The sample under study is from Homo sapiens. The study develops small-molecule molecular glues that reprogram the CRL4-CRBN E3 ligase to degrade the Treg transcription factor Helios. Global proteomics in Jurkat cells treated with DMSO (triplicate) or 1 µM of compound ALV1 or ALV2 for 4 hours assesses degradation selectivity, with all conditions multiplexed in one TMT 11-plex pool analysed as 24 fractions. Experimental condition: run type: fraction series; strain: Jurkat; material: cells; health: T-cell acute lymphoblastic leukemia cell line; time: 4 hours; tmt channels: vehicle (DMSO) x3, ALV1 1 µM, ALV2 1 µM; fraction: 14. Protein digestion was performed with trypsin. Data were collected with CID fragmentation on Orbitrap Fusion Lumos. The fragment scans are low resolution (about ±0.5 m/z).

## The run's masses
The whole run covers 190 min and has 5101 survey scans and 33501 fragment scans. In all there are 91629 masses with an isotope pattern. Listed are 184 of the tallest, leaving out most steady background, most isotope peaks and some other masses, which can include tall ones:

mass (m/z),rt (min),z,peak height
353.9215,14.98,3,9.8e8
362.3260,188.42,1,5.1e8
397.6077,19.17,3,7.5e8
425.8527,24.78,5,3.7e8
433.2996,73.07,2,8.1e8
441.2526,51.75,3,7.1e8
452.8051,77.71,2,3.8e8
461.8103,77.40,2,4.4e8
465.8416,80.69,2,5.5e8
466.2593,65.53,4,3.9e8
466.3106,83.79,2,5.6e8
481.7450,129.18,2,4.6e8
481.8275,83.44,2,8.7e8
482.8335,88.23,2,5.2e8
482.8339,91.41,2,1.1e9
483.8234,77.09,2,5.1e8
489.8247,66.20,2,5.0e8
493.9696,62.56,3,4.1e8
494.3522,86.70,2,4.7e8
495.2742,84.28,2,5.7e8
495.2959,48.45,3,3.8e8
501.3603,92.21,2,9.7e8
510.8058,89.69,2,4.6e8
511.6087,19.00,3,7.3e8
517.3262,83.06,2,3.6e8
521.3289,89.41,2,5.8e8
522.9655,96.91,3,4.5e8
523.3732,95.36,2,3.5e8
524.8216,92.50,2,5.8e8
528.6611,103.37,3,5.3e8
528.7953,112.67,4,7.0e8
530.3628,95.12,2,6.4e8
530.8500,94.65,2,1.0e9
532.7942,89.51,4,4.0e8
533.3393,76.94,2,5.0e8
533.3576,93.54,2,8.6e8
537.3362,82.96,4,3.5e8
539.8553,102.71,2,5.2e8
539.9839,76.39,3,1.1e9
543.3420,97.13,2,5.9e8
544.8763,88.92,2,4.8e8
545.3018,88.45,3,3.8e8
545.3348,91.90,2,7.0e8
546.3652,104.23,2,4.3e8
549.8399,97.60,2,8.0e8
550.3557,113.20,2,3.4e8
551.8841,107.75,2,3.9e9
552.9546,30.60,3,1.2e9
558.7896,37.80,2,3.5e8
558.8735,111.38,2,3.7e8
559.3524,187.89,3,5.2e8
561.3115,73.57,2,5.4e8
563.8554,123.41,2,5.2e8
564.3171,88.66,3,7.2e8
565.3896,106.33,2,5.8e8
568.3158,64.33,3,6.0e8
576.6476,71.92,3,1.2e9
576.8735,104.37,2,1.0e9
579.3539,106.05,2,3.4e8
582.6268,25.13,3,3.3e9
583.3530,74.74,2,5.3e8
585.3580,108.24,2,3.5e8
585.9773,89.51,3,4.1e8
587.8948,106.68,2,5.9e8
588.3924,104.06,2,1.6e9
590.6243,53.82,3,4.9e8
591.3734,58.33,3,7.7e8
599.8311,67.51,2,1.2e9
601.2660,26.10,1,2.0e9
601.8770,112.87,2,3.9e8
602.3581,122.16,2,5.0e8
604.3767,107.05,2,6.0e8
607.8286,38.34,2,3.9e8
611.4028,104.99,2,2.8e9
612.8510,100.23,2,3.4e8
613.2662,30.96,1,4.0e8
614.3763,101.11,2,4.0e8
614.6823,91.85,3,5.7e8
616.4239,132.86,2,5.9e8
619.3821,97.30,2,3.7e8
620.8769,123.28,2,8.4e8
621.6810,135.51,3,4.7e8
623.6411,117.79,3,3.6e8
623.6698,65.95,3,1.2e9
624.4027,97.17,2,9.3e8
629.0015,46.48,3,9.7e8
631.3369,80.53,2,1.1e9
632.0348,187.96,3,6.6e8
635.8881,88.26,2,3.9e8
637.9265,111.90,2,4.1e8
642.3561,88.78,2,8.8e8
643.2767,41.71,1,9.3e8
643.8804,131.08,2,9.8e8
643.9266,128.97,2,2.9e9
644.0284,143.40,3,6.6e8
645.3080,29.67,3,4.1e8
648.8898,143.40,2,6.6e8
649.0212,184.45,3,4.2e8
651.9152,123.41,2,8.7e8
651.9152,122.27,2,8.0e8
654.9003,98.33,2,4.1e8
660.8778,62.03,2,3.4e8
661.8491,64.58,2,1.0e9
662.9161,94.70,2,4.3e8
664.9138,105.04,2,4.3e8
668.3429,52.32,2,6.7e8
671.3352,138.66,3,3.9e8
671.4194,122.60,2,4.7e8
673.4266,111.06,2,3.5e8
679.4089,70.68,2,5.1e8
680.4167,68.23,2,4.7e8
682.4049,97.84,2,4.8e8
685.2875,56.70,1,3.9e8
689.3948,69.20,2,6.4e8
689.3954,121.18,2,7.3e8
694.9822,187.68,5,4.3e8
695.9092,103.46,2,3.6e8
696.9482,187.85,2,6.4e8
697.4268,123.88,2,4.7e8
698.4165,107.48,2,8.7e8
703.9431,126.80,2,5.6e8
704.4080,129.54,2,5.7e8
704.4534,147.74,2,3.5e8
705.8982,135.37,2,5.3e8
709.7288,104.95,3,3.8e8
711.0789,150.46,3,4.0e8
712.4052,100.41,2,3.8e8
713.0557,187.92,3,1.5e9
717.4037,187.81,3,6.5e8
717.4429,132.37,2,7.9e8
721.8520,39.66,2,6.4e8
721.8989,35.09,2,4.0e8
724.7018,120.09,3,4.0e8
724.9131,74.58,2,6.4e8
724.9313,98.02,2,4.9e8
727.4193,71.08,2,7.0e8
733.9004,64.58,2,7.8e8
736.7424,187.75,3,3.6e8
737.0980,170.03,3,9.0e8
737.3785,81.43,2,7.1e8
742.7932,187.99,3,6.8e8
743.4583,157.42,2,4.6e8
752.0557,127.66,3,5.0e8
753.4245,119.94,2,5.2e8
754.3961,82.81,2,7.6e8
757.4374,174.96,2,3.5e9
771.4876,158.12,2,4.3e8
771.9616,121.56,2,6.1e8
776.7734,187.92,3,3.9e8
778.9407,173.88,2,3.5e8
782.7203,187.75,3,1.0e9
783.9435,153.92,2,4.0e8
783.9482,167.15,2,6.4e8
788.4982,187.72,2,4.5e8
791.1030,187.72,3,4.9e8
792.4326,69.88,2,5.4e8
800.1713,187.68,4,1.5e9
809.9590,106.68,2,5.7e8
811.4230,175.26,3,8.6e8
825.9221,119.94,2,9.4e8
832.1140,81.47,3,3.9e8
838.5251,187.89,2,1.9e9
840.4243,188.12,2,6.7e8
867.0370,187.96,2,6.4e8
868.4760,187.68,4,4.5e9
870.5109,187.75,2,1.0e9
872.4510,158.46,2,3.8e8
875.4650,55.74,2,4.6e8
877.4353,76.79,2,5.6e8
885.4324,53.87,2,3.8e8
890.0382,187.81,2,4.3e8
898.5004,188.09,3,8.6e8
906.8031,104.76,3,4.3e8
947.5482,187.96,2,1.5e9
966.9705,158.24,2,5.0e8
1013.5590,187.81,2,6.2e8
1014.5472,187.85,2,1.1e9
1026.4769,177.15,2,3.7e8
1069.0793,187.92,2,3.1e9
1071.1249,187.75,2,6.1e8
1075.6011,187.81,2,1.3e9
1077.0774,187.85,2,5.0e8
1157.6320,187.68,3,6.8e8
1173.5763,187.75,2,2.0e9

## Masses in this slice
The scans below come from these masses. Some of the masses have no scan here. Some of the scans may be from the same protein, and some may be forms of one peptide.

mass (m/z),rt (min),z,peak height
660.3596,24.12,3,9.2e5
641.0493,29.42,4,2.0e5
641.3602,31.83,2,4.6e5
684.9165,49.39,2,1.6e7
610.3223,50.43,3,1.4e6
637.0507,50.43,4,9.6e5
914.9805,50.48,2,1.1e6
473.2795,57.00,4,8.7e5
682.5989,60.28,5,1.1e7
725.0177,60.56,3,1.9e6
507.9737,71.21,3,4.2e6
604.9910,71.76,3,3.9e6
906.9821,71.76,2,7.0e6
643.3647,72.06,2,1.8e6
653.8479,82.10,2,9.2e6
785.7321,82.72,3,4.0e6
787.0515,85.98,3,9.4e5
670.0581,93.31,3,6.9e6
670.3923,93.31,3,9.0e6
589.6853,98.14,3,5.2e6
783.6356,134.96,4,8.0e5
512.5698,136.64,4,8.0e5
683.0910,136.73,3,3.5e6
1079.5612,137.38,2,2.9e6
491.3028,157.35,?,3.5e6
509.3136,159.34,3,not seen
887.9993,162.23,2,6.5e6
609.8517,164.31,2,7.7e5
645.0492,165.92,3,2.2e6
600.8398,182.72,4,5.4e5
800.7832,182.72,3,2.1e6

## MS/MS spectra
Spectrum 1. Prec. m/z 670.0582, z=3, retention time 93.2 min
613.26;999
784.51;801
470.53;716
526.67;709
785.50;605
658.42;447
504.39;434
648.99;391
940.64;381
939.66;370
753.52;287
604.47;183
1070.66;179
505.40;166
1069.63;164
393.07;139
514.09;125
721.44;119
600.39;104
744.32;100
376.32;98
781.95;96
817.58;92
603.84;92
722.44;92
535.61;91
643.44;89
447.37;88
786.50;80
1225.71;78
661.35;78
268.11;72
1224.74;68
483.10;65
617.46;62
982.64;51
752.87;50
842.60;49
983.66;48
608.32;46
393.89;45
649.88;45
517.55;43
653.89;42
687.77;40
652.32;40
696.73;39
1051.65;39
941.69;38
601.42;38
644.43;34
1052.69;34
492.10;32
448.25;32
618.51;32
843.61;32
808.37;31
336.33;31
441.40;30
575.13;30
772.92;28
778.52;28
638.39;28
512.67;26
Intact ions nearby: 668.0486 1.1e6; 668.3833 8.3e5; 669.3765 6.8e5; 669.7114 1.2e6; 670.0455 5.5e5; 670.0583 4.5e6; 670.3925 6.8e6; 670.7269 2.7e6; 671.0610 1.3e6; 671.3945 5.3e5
Candidate: (+229.16)-GGAAGGALPTSPGPALGAK(+229.16)
Posterior probability: 0.99
Assignments:
ion	m/z
y1	376.32
b8^2 or y6^2	393.07
b9^2	441.40
y2	447.37
y2+i	448.25
y8^2	470.53
y3	504.39
y3+i	505.40
y9^2	514.09
b11-18^2	526.67
b11^2	535.61
b6	600.39
b6+i	601.42
y11^2	613.26
y4	617.46
y4+i	618.51
a7	643.44
b8	784.51
y7	842.60
y7+i	843.61
y8	939.66
b10	982.64
b11-18	1051.65
b11	1069.63
y11	1224.74

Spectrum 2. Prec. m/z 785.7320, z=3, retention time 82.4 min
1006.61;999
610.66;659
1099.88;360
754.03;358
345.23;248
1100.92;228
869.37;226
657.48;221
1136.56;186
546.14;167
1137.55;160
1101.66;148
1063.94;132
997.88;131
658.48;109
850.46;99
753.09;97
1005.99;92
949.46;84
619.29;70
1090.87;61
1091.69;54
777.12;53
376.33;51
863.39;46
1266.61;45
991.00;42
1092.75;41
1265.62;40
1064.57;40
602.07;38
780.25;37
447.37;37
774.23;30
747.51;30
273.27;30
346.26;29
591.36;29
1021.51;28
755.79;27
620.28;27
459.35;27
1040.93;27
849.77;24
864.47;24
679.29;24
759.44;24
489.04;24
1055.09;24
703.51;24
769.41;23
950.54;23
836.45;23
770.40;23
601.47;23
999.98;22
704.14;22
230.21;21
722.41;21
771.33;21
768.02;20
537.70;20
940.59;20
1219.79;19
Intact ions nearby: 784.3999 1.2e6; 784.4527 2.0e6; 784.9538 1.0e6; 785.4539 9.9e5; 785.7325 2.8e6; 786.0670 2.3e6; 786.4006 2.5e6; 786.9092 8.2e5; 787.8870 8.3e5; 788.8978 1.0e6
Candidate: (+229.16)-N(+0.98)NC(+57.02)PFSADENYRPLAK(+229.16)
Posterior probability: 0.95
Assignments:
ion	m/z
b1	345.23
y1	376.33
y2	447.37
b2	459.35
y6^2	489.04
y7^2	546.14
a3	591.36
y8^2	610.66
b3	619.29
b3+i	620.28
y4	657.48
y4+i	658.48
y10^2	703.51
b5	863.39
b5+i	864.47
y13^2	869.37
y14^2	949.46
y15^2	1005.99
b7	1021.51
b8	1136.56
b8+i	1137.55
y8	1219.79
b9	1265.62

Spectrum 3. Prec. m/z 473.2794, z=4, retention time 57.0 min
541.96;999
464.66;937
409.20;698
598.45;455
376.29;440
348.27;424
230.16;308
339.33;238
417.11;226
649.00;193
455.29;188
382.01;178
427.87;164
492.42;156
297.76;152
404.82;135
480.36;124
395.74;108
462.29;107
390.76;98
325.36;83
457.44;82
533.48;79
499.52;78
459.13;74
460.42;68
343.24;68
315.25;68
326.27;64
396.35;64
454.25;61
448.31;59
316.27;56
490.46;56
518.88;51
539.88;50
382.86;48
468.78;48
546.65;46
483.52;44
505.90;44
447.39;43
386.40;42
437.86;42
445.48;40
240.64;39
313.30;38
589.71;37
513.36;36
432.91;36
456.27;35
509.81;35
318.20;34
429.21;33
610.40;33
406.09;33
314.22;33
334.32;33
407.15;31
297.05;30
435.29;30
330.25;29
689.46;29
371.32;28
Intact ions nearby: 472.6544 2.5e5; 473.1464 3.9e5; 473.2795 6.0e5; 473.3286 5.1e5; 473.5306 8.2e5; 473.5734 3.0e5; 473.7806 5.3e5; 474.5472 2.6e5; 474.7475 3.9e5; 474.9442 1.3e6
Candidate: (+229.16)-LHNTIVEINNHK(+229.16)
Posterior probability: 0.99
Assignments:
ion	m/z
b3^2	297.76
b1	343.24
b4^2	348.27
y1	376.29
b5^2	404.82
y5^2	427.87
b2-18	462.29
b2	480.36
y6^2	492.42
y2	513.36
y7^2	541.96
y8^2	598.45
y9^2	649.00

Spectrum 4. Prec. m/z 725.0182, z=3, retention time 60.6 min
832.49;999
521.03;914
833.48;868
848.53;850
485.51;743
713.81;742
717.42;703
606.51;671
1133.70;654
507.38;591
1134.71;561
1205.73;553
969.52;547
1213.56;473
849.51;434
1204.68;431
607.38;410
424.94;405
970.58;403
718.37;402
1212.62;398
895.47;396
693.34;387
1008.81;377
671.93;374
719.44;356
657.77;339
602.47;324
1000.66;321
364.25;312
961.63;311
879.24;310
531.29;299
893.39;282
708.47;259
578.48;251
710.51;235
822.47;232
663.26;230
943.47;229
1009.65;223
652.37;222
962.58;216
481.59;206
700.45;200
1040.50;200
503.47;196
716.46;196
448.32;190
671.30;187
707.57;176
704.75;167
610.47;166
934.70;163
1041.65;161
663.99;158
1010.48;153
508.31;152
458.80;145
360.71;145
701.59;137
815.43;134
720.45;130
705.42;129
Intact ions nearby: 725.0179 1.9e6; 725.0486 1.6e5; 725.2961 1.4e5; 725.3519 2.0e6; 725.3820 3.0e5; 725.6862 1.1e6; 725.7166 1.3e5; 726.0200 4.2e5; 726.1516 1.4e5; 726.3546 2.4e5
Candidate: (+229.16)-YNVNQLGDAHDWNQNR
Posterior probability: 0.99
Assignments:
ion	m/z
y12^3 or y7^2	485.51
b2	507.38
b2+i	508.31
y8^2	521.03
y4	531.29
a3 or y9^2	578.48
b3	606.51
b10^2	671.30
y5-17	700.45
y5	717.42
y5+i	718.37
y6-17	815.43
y6	832.49
b5	848.53
b5+i	849.51
b13^2	879.24
b6	961.63
b6+i	962.58
y7	969.52
y7+i	970.58
y8	1040.50
y8+i	1041.65
b8	1133.70
b8+i	1134.71
b9	1204.68
y10	1212.62

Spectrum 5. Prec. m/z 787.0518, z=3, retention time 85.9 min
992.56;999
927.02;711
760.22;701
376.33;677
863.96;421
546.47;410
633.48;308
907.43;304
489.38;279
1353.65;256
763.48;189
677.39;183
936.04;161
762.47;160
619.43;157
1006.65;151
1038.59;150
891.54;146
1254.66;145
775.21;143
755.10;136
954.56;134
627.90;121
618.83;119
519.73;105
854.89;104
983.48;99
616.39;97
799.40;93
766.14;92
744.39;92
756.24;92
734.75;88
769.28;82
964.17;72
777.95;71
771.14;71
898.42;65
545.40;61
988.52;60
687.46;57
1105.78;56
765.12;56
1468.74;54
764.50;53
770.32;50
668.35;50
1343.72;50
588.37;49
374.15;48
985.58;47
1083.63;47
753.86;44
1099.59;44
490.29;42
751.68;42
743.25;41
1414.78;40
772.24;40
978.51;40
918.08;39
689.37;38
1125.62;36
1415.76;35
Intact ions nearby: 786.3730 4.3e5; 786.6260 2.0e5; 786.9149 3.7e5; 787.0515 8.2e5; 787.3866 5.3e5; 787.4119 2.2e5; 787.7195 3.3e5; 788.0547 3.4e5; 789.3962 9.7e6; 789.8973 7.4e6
Candidate: (+229.16)-GEEAFQM(+15.99)SEVDEESGLK(+229.16)
Posterior probability: 0.99
Assignments:
ion	m/z
y1	376.33
y2	489.38
y2+i	490.29
b3	545.40
y3	546.47
a4	588.37
b4	616.39
b9-18^2	618.83
b9^2	627.90
y4	633.48
b10-18^2	668.35
b10^2	677.39
y11^2 or b11^2	734.75
y5	762.47
b5	763.48
b5+i	764.50
b13-18^2	854.89
b13^2	863.96
y6 or b6	891.54
b14-18^2	898.42
b14^2	907.43
b15-18^2	927.02
b15^2	936.04
b16-18^2	983.48
y7-18	988.52
b16^2	992.56
y7	1006.65
b7	1038.59
y8	1105.78
b8	1125.62
b9	1254.66
b10	1353.65

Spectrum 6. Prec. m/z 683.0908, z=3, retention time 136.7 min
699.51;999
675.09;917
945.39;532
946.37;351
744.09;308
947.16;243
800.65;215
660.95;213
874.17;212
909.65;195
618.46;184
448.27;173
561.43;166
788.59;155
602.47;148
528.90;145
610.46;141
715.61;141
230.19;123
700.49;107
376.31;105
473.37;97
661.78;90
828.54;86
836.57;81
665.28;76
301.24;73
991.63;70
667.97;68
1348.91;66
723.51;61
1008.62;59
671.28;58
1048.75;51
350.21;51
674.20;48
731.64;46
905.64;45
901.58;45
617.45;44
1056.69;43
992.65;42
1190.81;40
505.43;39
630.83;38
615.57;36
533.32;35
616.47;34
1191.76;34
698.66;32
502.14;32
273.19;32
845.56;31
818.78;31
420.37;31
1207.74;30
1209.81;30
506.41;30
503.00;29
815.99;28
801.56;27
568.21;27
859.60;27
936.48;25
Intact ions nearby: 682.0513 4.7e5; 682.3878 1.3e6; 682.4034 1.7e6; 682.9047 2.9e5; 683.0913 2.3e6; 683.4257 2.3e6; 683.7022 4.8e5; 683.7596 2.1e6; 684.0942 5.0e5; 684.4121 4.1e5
Candidate: (+229.16)-AFIGPIYK(+229.16)PPEK(+229.16)
Posterior probability: 0.99
Assignments:
ion	m/z
a1	273.19
b1	301.24
y1	376.31
a2	420.37
b2	448.27
y2	505.43
y5^2	528.90
b3	561.43
y3	602.47
y6^2	610.46
b4	618.46
b8^2	675.09
y4	699.51
y4+i	700.49
y8^2 or b5	715.61
b9^2	723.51
y9^2	744.09
y10^2	800.65
b6	828.54
b11^2	836.57
y11^2	874.17
b7	991.63
b7+i	992.65
y5	1056.69
b8	1348.91

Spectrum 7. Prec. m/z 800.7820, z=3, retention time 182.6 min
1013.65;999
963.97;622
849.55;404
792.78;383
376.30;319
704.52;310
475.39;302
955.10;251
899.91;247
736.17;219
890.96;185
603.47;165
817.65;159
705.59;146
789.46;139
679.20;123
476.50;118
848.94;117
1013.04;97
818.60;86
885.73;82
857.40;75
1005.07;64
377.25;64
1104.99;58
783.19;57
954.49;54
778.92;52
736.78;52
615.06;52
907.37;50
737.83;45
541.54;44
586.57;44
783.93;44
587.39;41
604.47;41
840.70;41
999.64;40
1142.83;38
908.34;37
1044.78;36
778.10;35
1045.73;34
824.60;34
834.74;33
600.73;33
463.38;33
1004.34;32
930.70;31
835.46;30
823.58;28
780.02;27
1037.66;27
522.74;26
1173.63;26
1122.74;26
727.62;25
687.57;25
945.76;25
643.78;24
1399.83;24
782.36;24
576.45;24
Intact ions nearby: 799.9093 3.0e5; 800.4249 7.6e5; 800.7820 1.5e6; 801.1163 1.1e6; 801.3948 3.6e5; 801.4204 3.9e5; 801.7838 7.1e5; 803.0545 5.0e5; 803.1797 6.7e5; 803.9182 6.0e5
Candidate: (+229.16)-AHSQAVEEFQNLLTQVK(+229.16)
Posterior probability: 0.99
Assignments:
ion	m/z
y1	376.30
y1+i	377.25
y2	475.39
y2+i	476.50
b8^2	541.54
y3	603.47
y3+i	604.47
b9^2	615.06
b10^2	679.20
y4-17	687.57
y4	704.52
y4+i	705.59
b11^2	736.17
y11^2	789.46
b12^2	792.78
y5	817.65
y5+i	818.60
b6	823.58
b13^2	848.94
b14-18^2 or b14-17^2	890.96
b14^2	899.91
y6	930.70
b15^2	963.97
b16^2	1013.04
y7	1044.78

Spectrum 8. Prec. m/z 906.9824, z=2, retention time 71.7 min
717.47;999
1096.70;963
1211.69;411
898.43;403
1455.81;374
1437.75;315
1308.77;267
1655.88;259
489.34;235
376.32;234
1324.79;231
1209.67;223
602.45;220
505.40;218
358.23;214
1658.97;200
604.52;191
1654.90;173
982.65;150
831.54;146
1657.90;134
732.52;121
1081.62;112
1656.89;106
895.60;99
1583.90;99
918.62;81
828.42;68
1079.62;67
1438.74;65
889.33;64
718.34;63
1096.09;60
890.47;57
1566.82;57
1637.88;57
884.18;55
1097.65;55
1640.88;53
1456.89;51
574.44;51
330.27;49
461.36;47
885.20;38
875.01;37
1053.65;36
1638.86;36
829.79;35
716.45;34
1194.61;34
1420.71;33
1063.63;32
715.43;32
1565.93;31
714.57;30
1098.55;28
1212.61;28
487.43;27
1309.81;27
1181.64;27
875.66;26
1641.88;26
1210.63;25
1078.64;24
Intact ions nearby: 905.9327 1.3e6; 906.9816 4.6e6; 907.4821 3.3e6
Candidate: (+229.16)-QMIDNSYQVEK(+229.16)
Posterior probability: 0.99
Assignments:
ion	m/z
a1	330.27
b1	358.23
y1	376.32
a2	461.36
y2-18	487.43
b2	489.34
y2	505.40
a3	574.44
b3	602.45
y3	604.52
y4-18	714.57
y4-17	715.43
b4	717.47
b4+i	718.34
y4	732.52
b5	831.54
y5	895.60
precursor-18^2	898.43
b6	918.62
y6	982.65
a7	1053.65
b7-18	1063.63
y7-18	1078.64
y7-17	1079.62
b7	1081.62
y7	1096.70
y7+i	1097.65
a8	1181.64
y8-17	1194.61
b8	1209.67
b8+i	1210.63
y8	1211.69
y8+i	1212.61
b9	1308.77
b9+i	1309.81
y9	1324.79
b10-17	1420.71
b10	1437.75
y10	1455.81
y10+i	1456.89

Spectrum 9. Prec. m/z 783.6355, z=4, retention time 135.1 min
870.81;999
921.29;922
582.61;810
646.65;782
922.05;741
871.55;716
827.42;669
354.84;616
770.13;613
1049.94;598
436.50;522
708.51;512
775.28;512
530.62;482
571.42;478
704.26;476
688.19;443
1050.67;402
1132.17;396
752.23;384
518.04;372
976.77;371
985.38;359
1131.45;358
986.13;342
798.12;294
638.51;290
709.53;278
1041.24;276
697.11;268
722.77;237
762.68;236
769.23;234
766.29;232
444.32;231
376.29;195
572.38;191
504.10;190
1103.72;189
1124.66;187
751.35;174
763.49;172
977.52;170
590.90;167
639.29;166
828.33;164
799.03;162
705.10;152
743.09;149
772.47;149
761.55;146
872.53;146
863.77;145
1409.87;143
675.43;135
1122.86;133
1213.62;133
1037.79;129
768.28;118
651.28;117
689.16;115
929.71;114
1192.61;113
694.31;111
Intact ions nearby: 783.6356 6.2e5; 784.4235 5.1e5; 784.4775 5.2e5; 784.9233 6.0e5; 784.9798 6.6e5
Candidate: (+229.16)-ELVHYYEQTSDMMTDAVNENRK(+229.16)
Posterior probability: 0.99
Assignments:
ion	m/z
b4^2	354.84
y1	376.29
b5^2	436.50
a2	444.32
b6^2	518.04
b3	571.42
b3+i	572.38
b7^2	582.61
y9^2	638.51
b8^2 or y3	646.65
b9^2	697.11
b4	708.51
b4+i	709.53
b11^2	798.12
b12^2	863.77
y13^2	870.81
b5	871.55
y14^2	921.29
y15^2	985.38
y16^2	1049.94
y17^2	1131.45

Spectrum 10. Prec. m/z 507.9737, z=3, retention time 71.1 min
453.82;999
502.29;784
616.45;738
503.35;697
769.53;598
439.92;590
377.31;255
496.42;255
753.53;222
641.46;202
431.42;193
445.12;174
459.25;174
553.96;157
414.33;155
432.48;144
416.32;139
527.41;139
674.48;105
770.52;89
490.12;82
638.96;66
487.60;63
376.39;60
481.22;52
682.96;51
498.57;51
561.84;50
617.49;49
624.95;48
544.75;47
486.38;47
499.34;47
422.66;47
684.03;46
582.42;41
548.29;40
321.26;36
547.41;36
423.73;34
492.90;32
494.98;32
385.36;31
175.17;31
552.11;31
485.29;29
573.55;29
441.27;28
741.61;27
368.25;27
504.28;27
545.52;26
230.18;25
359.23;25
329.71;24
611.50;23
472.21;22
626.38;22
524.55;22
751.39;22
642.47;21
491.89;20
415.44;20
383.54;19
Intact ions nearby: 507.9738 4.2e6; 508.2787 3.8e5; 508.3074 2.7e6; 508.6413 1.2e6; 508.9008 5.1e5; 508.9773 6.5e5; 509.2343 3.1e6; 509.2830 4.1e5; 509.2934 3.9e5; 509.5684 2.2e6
Candidate: (+229.16)-ALINQHLSGLAR
Posterior probability: 0.99
Assignments:
ion	m/z
y1	175.17
y3	359.23
y7^2	377.31
b2	414.33
b2+i	415.44
y4	416.32
y8^2	441.27
b6^2	453.82
y5-18	485.29
precursor-18^3	502.29
y5	503.35
y5+i	504.28
b3	527.41
b8^2	553.96
b9^2	582.42
y11^2	611.50
y6	616.45
y6+i	617.49
b10^2	638.96
b4	641.46
b4+i	642.47
b11^2	674.48
y7	753.53
b5	769.53
b5+i	770.52

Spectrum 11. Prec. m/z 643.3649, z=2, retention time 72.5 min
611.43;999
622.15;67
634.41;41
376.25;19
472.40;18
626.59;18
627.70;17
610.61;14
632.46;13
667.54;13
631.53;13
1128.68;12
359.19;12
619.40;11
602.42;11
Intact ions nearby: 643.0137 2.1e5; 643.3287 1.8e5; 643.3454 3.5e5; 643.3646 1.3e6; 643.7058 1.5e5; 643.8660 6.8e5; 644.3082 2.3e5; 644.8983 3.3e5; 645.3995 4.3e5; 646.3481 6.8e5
Candidate: (+229.16)-ELM(+15.99)GFSK(+229.16)
Posterior probability: 0.90
Assignments:
ion	m/z
precursor-18^2	634.41

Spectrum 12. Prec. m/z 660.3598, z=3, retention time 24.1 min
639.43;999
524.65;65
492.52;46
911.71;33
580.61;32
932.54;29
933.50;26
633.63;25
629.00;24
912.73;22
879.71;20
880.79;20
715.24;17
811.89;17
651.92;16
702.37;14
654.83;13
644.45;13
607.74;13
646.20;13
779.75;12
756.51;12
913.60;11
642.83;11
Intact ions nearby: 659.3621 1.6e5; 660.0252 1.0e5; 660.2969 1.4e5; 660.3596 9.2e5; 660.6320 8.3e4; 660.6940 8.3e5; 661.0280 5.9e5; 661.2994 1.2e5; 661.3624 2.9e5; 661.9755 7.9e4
Candidate: (+229.16)-QSQETEARPSIM(+15.99)K(+229.16)
Posterior probability: 0.90
Assignments:
ion	m/z
y7^2	524.65
b9^2	629.00
y9^2	639.43
b6	932.54

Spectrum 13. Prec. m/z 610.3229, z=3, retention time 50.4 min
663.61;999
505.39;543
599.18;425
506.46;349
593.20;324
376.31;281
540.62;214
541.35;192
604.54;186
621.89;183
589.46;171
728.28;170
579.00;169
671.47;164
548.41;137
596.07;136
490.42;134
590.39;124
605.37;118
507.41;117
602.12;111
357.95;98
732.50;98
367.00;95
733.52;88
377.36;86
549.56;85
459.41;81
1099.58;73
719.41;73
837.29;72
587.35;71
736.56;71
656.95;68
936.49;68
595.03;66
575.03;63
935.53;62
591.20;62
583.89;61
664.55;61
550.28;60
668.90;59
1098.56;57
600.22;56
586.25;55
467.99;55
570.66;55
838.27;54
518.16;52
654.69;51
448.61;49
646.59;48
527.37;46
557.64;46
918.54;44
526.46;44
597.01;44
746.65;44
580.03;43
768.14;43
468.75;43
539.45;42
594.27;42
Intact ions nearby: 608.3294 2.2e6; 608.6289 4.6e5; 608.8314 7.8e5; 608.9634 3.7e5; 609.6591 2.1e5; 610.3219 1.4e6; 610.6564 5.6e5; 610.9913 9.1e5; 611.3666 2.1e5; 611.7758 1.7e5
Relative to scan 8, this peptide measures about 16.00 Da heavier. The peaks in common include that scan's y1, y2 and y4.
Candidate: (+229.16)-QM(+15.99)IDNSYQVEK(+229.16)
Posterior probability: 0.99
Assignments:
ion	m/z
y4^2	367.00
y1	376.31
y1+i	377.36
y5^2	448.61
b6^2	467.99
y2	505.39
y4	732.50
y10^2	736.56

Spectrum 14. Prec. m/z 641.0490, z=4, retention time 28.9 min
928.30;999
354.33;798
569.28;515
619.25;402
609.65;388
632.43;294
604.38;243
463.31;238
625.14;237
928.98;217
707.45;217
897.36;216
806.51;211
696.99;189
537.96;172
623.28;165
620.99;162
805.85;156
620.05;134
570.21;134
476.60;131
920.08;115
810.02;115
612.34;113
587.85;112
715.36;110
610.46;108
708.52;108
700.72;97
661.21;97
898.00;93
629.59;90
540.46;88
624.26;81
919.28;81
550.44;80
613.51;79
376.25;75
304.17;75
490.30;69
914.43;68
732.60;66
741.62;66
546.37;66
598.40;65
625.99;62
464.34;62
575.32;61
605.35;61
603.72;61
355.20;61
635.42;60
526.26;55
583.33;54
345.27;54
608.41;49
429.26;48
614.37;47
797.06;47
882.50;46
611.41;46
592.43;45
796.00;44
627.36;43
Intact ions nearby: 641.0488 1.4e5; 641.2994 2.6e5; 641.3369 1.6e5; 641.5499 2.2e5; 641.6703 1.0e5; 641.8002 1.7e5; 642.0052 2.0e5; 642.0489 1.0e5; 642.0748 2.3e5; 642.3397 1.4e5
Candidate: (+229.16)-SHENC(+57.02)NQNMHEPFPM(+15.99)SK(+229.16)
Posterior probability: 0.99
Assignments:
ion	m/z
y4^2	354.33
y1	376.25
y2	463.31
y2+i	464.34
y12^3	569.28
b3	583.33
y3-18	592.43
y8^2	609.65
b13^3	619.25
y4	707.45
y4+i	708.52
y11^2	796.00
b11^2	805.85
b13^2	928.30

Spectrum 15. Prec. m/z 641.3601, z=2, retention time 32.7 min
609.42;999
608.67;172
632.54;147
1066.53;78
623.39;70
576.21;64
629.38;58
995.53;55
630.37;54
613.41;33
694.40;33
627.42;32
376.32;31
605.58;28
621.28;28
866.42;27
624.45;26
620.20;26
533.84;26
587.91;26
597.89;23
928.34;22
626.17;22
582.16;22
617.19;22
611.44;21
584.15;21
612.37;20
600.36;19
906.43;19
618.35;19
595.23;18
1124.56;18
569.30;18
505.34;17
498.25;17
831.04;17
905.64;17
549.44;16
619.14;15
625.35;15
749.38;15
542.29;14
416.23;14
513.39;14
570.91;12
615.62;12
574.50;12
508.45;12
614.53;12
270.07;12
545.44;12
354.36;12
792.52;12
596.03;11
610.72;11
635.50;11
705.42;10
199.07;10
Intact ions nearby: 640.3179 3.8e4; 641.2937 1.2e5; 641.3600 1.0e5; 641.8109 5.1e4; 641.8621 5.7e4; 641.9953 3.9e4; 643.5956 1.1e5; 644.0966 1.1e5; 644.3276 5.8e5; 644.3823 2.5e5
Candidate: no reliable match

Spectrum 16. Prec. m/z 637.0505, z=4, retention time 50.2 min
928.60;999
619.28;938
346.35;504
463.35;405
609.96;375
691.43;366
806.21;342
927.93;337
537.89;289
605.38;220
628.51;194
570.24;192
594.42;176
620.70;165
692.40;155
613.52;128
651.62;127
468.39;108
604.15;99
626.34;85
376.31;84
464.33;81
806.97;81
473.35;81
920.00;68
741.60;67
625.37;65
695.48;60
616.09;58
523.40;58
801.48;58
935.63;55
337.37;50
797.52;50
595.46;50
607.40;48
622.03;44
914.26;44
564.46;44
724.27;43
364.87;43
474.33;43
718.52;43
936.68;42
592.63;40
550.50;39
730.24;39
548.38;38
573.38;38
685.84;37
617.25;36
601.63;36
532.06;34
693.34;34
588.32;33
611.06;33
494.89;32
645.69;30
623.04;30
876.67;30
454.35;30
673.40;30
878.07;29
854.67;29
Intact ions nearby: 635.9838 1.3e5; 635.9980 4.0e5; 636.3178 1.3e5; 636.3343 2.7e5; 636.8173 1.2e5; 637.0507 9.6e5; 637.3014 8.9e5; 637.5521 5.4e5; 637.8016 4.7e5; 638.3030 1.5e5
Against scan 14, this peptide measures about 15.99 Da lighter. The peaks in common include scan 14's b11^2, b13^2, b13^3, y1 and y2. Moved by the same mass, divided by the ion's charge: scan 14's y4 to 691.43, y4^2 to 346.35.
Candidate: (+229.16)-SHENC(+57.02)NQNMHEPFPMSK(+229.16)
Posterior probability: 0.99
Assignments:
ion	m/z
y4^2	346.35
y1	376.31
b2	454.35
y2	463.35
y2+i	464.33
y6^2	468.39
b11^3	537.89
b12^3	570.24
y3	594.42
y3+i	595.46
b13^3	619.28
b14^3	651.62
y4	691.43
y4+i	692.40
b11^2	806.21
b13^2	927.93
y6	935.63
y6+i	936.68

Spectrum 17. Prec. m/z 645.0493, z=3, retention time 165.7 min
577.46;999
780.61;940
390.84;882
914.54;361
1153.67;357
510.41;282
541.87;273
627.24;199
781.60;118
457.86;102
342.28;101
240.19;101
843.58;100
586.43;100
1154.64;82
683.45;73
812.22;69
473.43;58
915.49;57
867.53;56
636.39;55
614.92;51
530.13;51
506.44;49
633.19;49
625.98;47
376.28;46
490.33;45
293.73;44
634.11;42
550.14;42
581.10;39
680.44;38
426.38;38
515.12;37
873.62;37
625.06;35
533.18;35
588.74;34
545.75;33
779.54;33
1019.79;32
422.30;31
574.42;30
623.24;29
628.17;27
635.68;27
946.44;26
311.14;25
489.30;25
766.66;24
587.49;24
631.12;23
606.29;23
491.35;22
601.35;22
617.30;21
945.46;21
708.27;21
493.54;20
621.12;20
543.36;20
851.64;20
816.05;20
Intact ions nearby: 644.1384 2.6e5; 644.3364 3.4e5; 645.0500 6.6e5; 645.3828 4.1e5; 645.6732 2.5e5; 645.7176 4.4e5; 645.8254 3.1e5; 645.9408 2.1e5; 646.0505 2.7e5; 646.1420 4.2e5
Candidate: (+229.16)-EGALGWAPAAPPPLK(+229.16)
Posterior probability: 0.99
Assignments:
ion	m/z
y3^2	293.73
y4^2	342.28
y1	376.28
y5^2	390.84
b7^2	457.86
b8^2	506.44
y8^2	510.41
b9^2	541.87
b10^2	577.46
y3	586.43
y3+i	587.49
b11^2	625.98
y4	683.45
y5	780.61
y5+i	781.60
b6	843.58
y6	851.64
b7	914.54
b7+i	915.49
y8	1019.79
b10	1153.67
b10+i	1154.64

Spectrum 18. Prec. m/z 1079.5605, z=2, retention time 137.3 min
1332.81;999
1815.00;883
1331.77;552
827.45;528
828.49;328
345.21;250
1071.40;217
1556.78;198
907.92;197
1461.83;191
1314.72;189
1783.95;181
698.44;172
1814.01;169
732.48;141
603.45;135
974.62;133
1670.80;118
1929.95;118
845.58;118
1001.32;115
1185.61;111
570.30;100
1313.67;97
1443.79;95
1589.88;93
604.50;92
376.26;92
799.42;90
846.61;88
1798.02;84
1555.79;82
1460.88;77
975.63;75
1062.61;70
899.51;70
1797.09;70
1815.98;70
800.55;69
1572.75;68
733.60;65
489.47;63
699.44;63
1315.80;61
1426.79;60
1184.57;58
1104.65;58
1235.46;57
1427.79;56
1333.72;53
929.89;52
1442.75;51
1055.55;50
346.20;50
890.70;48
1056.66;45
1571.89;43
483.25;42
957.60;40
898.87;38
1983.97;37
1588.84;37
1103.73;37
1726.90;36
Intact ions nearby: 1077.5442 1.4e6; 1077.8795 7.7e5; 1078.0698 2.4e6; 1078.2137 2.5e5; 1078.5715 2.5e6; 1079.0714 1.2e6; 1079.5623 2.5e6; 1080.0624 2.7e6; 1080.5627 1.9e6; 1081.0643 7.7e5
Candidate: (+229.16)-DPQQEPMEEIENLK(+229.16)
Posterior probability: 0.99
Assignments:
ion	m/z
b1	345.21
y1	376.26
y2	489.47
b3	570.30
y3	603.45
b4	698.44
b4+i	699.44
y4	732.48
y4+i	733.60
a5	799.42
b5	827.45
b5+i	828.49
y5	845.58
y13^2	907.92
y6-17	957.60
y6	974.62
y6+i	975.63
b7	1055.55
precursor-17^2	1071.40
y7	1103.73
b8	1184.57
b9	1313.67
y9-17	1314.72
y9-17+i	1315.80
y9	1331.77
b10	1426.79
b10+i	1427.79
y10-18	1442.75
y10-17	1443.79
y10	1460.88
b11	1555.79
y11-17	1571.89
y11	1588.84
y13	1814.01

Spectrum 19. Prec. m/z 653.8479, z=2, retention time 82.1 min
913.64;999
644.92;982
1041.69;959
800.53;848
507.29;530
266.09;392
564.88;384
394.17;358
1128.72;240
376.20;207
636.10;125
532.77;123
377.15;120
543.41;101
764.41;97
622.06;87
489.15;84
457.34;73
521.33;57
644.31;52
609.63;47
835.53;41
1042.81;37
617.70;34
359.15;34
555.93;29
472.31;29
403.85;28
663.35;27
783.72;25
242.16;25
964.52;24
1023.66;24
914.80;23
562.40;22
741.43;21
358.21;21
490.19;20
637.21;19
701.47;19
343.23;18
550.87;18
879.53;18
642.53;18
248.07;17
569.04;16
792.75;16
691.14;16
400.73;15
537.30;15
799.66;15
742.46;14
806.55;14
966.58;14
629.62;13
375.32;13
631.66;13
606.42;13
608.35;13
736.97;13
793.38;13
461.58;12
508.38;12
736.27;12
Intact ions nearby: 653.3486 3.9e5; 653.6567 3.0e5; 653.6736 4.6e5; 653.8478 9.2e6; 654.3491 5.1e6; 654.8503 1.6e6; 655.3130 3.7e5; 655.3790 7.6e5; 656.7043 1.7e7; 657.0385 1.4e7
Candidate: (+229.16)-IEATGVIQSC(+57.02)
Posterior probability: 0.99
Assignments:
ion	m/z
y2	266.09
y3-18	376.20
y3	394.17
b2	472.31
y4	507.29
y4+i	508.38
b3	543.41
b4	644.31
precursor-18^2	644.92
y6	663.35
b5	701.47
y7	764.41
b6	800.53
y8	835.53
b7	913.64
b7+i	914.80
y9	964.52
b8-18	1023.66
b8	1041.69
b8+i	1042.81
b9	1128.72

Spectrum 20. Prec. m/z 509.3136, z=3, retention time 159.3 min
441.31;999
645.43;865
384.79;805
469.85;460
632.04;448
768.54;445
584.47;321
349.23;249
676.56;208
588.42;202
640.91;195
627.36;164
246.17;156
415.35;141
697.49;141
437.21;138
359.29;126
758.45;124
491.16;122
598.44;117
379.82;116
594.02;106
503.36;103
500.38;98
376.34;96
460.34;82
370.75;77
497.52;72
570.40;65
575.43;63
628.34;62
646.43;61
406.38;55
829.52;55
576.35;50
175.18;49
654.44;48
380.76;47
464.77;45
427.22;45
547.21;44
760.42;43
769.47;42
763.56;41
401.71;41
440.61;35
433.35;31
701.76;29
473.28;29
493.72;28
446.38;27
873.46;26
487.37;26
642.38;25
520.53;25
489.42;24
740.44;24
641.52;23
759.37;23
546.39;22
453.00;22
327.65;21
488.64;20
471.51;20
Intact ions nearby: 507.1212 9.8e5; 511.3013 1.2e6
Candidate: (+229.16)-ASPLVAIGQTLAR
Posterior probability: 0.99
Assignments:
ion	m/z
y1	175.18
y2	246.17
b5^2	349.23
y3	359.29
y7^2	379.82
b6^2	384.79
y8^2	415.35
b7^2	441.31
y4	460.34
b8^2	469.85
precursor-18^3	503.36
b10^2	584.47
y5	588.42
b4	598.44
b11-18^2	632.04
b11^2	640.91
y6	645.43
y6+i	646.43
b12^2	676.56
b5	697.49
y7	758.45
y7+i	759.37
b6	768.54
b6+i	769.47
y8	829.52

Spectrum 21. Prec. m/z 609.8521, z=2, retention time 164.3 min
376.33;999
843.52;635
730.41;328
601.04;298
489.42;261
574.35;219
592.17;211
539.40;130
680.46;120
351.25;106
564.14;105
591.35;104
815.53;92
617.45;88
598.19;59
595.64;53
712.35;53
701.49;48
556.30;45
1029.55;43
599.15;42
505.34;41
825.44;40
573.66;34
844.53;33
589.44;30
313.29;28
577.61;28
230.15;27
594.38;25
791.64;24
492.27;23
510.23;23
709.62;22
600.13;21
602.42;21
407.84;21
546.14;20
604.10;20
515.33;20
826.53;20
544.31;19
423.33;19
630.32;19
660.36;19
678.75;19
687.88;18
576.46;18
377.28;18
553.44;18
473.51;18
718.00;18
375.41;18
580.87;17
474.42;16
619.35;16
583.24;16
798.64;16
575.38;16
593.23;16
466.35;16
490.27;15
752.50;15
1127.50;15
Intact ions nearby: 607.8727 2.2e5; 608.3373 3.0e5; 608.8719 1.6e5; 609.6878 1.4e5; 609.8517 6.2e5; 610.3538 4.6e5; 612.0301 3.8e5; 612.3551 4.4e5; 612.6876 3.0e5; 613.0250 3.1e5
Candidate: (+42.01)-M(+15.99)GLEQIIK(+229.16)
Posterior probability: 0.55
Assignments:
ion	m/z
b2-17	230.15
y1	376.33
y1+i	377.28
y2	489.42
y2+i	490.27
precursor-18^2	601.04
y3	602.42
b5	617.45
b6-18	712.35
y4 or b6	730.41
a7	815.53
b7-18	825.44
b7	843.52
b7+i	844.53
y7	1029.55

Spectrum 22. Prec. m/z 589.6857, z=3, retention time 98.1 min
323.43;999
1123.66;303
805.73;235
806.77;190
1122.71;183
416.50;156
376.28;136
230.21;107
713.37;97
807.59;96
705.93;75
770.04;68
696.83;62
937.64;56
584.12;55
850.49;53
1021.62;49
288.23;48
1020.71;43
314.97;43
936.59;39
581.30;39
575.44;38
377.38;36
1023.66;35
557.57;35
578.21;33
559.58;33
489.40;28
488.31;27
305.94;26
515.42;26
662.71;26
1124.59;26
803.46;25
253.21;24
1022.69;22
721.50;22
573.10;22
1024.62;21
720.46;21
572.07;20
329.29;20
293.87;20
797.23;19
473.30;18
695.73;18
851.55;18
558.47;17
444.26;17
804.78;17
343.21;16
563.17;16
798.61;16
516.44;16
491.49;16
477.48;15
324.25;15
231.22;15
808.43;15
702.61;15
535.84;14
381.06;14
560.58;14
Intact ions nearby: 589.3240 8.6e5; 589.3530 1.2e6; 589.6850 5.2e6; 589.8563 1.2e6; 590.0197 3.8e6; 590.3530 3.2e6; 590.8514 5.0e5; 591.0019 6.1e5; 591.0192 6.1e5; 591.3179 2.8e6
Candidate: (+229.16)-LTIYSEADLRK(+229.16)
Posterior probability: 0.99
Assignments:
ion	m/z
y3^2	323.43
y1	376.28
y1+i	377.38
y5^2 or a2	416.50
b3	557.57
y9^2	662.71
y10^2	713.37
b4	720.46
b6	936.59
b8	1122.71

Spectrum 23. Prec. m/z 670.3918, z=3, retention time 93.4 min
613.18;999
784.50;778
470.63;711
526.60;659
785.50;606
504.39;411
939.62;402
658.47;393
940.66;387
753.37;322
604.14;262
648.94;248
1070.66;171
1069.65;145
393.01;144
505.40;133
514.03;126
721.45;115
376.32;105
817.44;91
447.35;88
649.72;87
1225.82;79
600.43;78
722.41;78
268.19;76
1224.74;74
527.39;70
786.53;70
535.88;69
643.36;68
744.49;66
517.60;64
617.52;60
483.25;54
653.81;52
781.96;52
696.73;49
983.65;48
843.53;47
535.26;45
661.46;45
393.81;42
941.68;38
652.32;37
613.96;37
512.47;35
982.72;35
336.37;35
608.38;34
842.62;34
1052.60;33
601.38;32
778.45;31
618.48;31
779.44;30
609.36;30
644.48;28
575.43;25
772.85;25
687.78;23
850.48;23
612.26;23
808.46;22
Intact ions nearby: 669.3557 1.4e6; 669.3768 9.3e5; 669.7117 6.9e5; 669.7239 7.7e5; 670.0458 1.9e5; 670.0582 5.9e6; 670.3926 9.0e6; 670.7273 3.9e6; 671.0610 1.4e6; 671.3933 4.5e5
Candidate: (+229.16)-GGAAGGALPTSPGPALGAK(+229.16) with an M+1 precursor
Posterior probability: 0.99
Assignments:
ion	m/z
y1	376.32
y2	447.35
y8^2	470.63
y3	504.39
y3+i	505.40
y9^2	514.03
b11-18^2	526.60
y11^2	613.18
y4	617.52
y4+i	618.48
b16^2	753.37
b8	784.50
y6	785.50
y6+i	786.53
b18^2	817.44
y7	842.62
y8	939.62
b10	982.72
b11	1069.65
y11	1224.74

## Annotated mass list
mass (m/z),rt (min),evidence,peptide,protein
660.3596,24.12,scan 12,(+229.16)-QSQETEARPSIM(+15.99)K(+229.16),ZNF638
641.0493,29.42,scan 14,(+229.16)-SHENC(+57.02)NQNMHEPFPM(+15.99)SK(+229.16),STK3
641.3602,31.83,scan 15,unknown,-
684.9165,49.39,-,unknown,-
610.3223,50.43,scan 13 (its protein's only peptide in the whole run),(+229.16)-QM(+15.99)IDNSYQVEK(+229.16),CHI3L2 (rests on one peptide)
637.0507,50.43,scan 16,(+229.16)-SHENC(+57.02)NQNMHEPFPMSK(+229.16),STK3
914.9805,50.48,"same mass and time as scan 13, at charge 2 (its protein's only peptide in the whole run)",(+229.16)-QM(+15.99)IDNSYQVEK(+229.16),CHI3L2 (rests on one peptide)
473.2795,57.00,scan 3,(+229.16)-LHNTIVEINNHK(+229.16),SMC4
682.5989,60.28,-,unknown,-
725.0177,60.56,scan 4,(+229.16)-YNVNQLGDAHDWNQNR,N4BP2L2
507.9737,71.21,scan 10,(+229.16)-ALINQHLSGLAR,PDCL3
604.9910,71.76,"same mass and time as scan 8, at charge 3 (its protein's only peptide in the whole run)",(+229.16)-QMIDNSYQVEK(+229.16),CHI3L2 (rests on one peptide)
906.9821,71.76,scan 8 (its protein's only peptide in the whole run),(+229.16)-QMIDNSYQVEK(+229.16),CHI3L2 (rests on one peptide)
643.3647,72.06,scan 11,(+229.16)-ELM(+15.99)GFSK(+229.16),SMC4
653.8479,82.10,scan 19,(+229.16)-IEATGVIQSC(+57.02),PCM1
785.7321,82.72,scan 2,(+229.16)-N(+0.98)NC(+57.02)PFSADENYRPLAK(+229.16),PCM1
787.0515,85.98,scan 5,(+229.16)-GEEAFQM(+15.99)SEVDEESGLK(+229.16),ZNF638
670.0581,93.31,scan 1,(+229.16)-GGAAGGALPTSPGPALGAK(+229.16),PLCL2
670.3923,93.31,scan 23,(+229.16)-GGAAGGALPTSPGPALGAK(+229.16) with an M+1 precursor,PLCL2
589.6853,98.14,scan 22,(+229.16)-LTIYSEADLRK(+229.16),PCM1
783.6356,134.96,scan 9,(+229.16)-ELVHYYEQTSDMMTDAVNENRK(+229.16),PCM1
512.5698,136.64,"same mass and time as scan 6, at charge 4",(+229.16)-AFIGPIYK(+229.16)PPEK(+229.16),N4BP2L2
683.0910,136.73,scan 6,(+229.16)-AFIGPIYK(+229.16)PPEK(+229.16),N4BP2L2
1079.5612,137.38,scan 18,(+229.16)-DPQQEPMEEIENLK(+229.16),PCM1
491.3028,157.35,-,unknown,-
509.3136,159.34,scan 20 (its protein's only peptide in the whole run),(+229.16)-ASPLVAIGQTLAR,SLX9 (rests on one peptide)
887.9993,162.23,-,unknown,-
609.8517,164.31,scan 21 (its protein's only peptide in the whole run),(+42.01)-M(+15.99)GLEQIIK(+229.16) (uncertain),"PREX1, if the peptide is right (rests on one peptide)"
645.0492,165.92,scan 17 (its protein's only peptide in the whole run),(+229.16)-EGALGWAPAAPPPLK(+229.16),ZBED3 (rests on one peptide)
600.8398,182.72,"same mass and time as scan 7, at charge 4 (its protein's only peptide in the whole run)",(+229.16)-AHSQAVEEFQNLLTQVK(+229.16),ITPRIPL1 (rests on one peptide)
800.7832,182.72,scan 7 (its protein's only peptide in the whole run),(+229.16)-AHSQAVEEFQNLLTQVK(+229.16),ITPRIPL1 (rests on one peptide)

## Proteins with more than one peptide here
- Scans 2, 9, 18, 19 and 22: 5 peptides of Pericentriolar material 1 protein (PCM1, Q15154). These scans cover residues 264-277, 505-526, 955-970, 1708-1717 and 1973-1983 of its 2024 residues.
- Scans 3 and 11: 2 peptides of Structural maintenance of chromosomes protein 4 (SMC4, Q9NTJ3). These scans cover residues 484-490 and 887-898 of its 1288 residues.
- Scans 4 and 6: 2 peptides of NEDD4-binding protein 2-like 2 (N4BP2L2, Q92802). These scans cover residues 122-133 and 446-461 of its 583 residues.
- Scans 5 and 12: 2 peptides of Zinc finger protein 638 (ZNF638, Q14966). These scans cover residues 1489-1501 and 1875-1891 of its 1978 residues.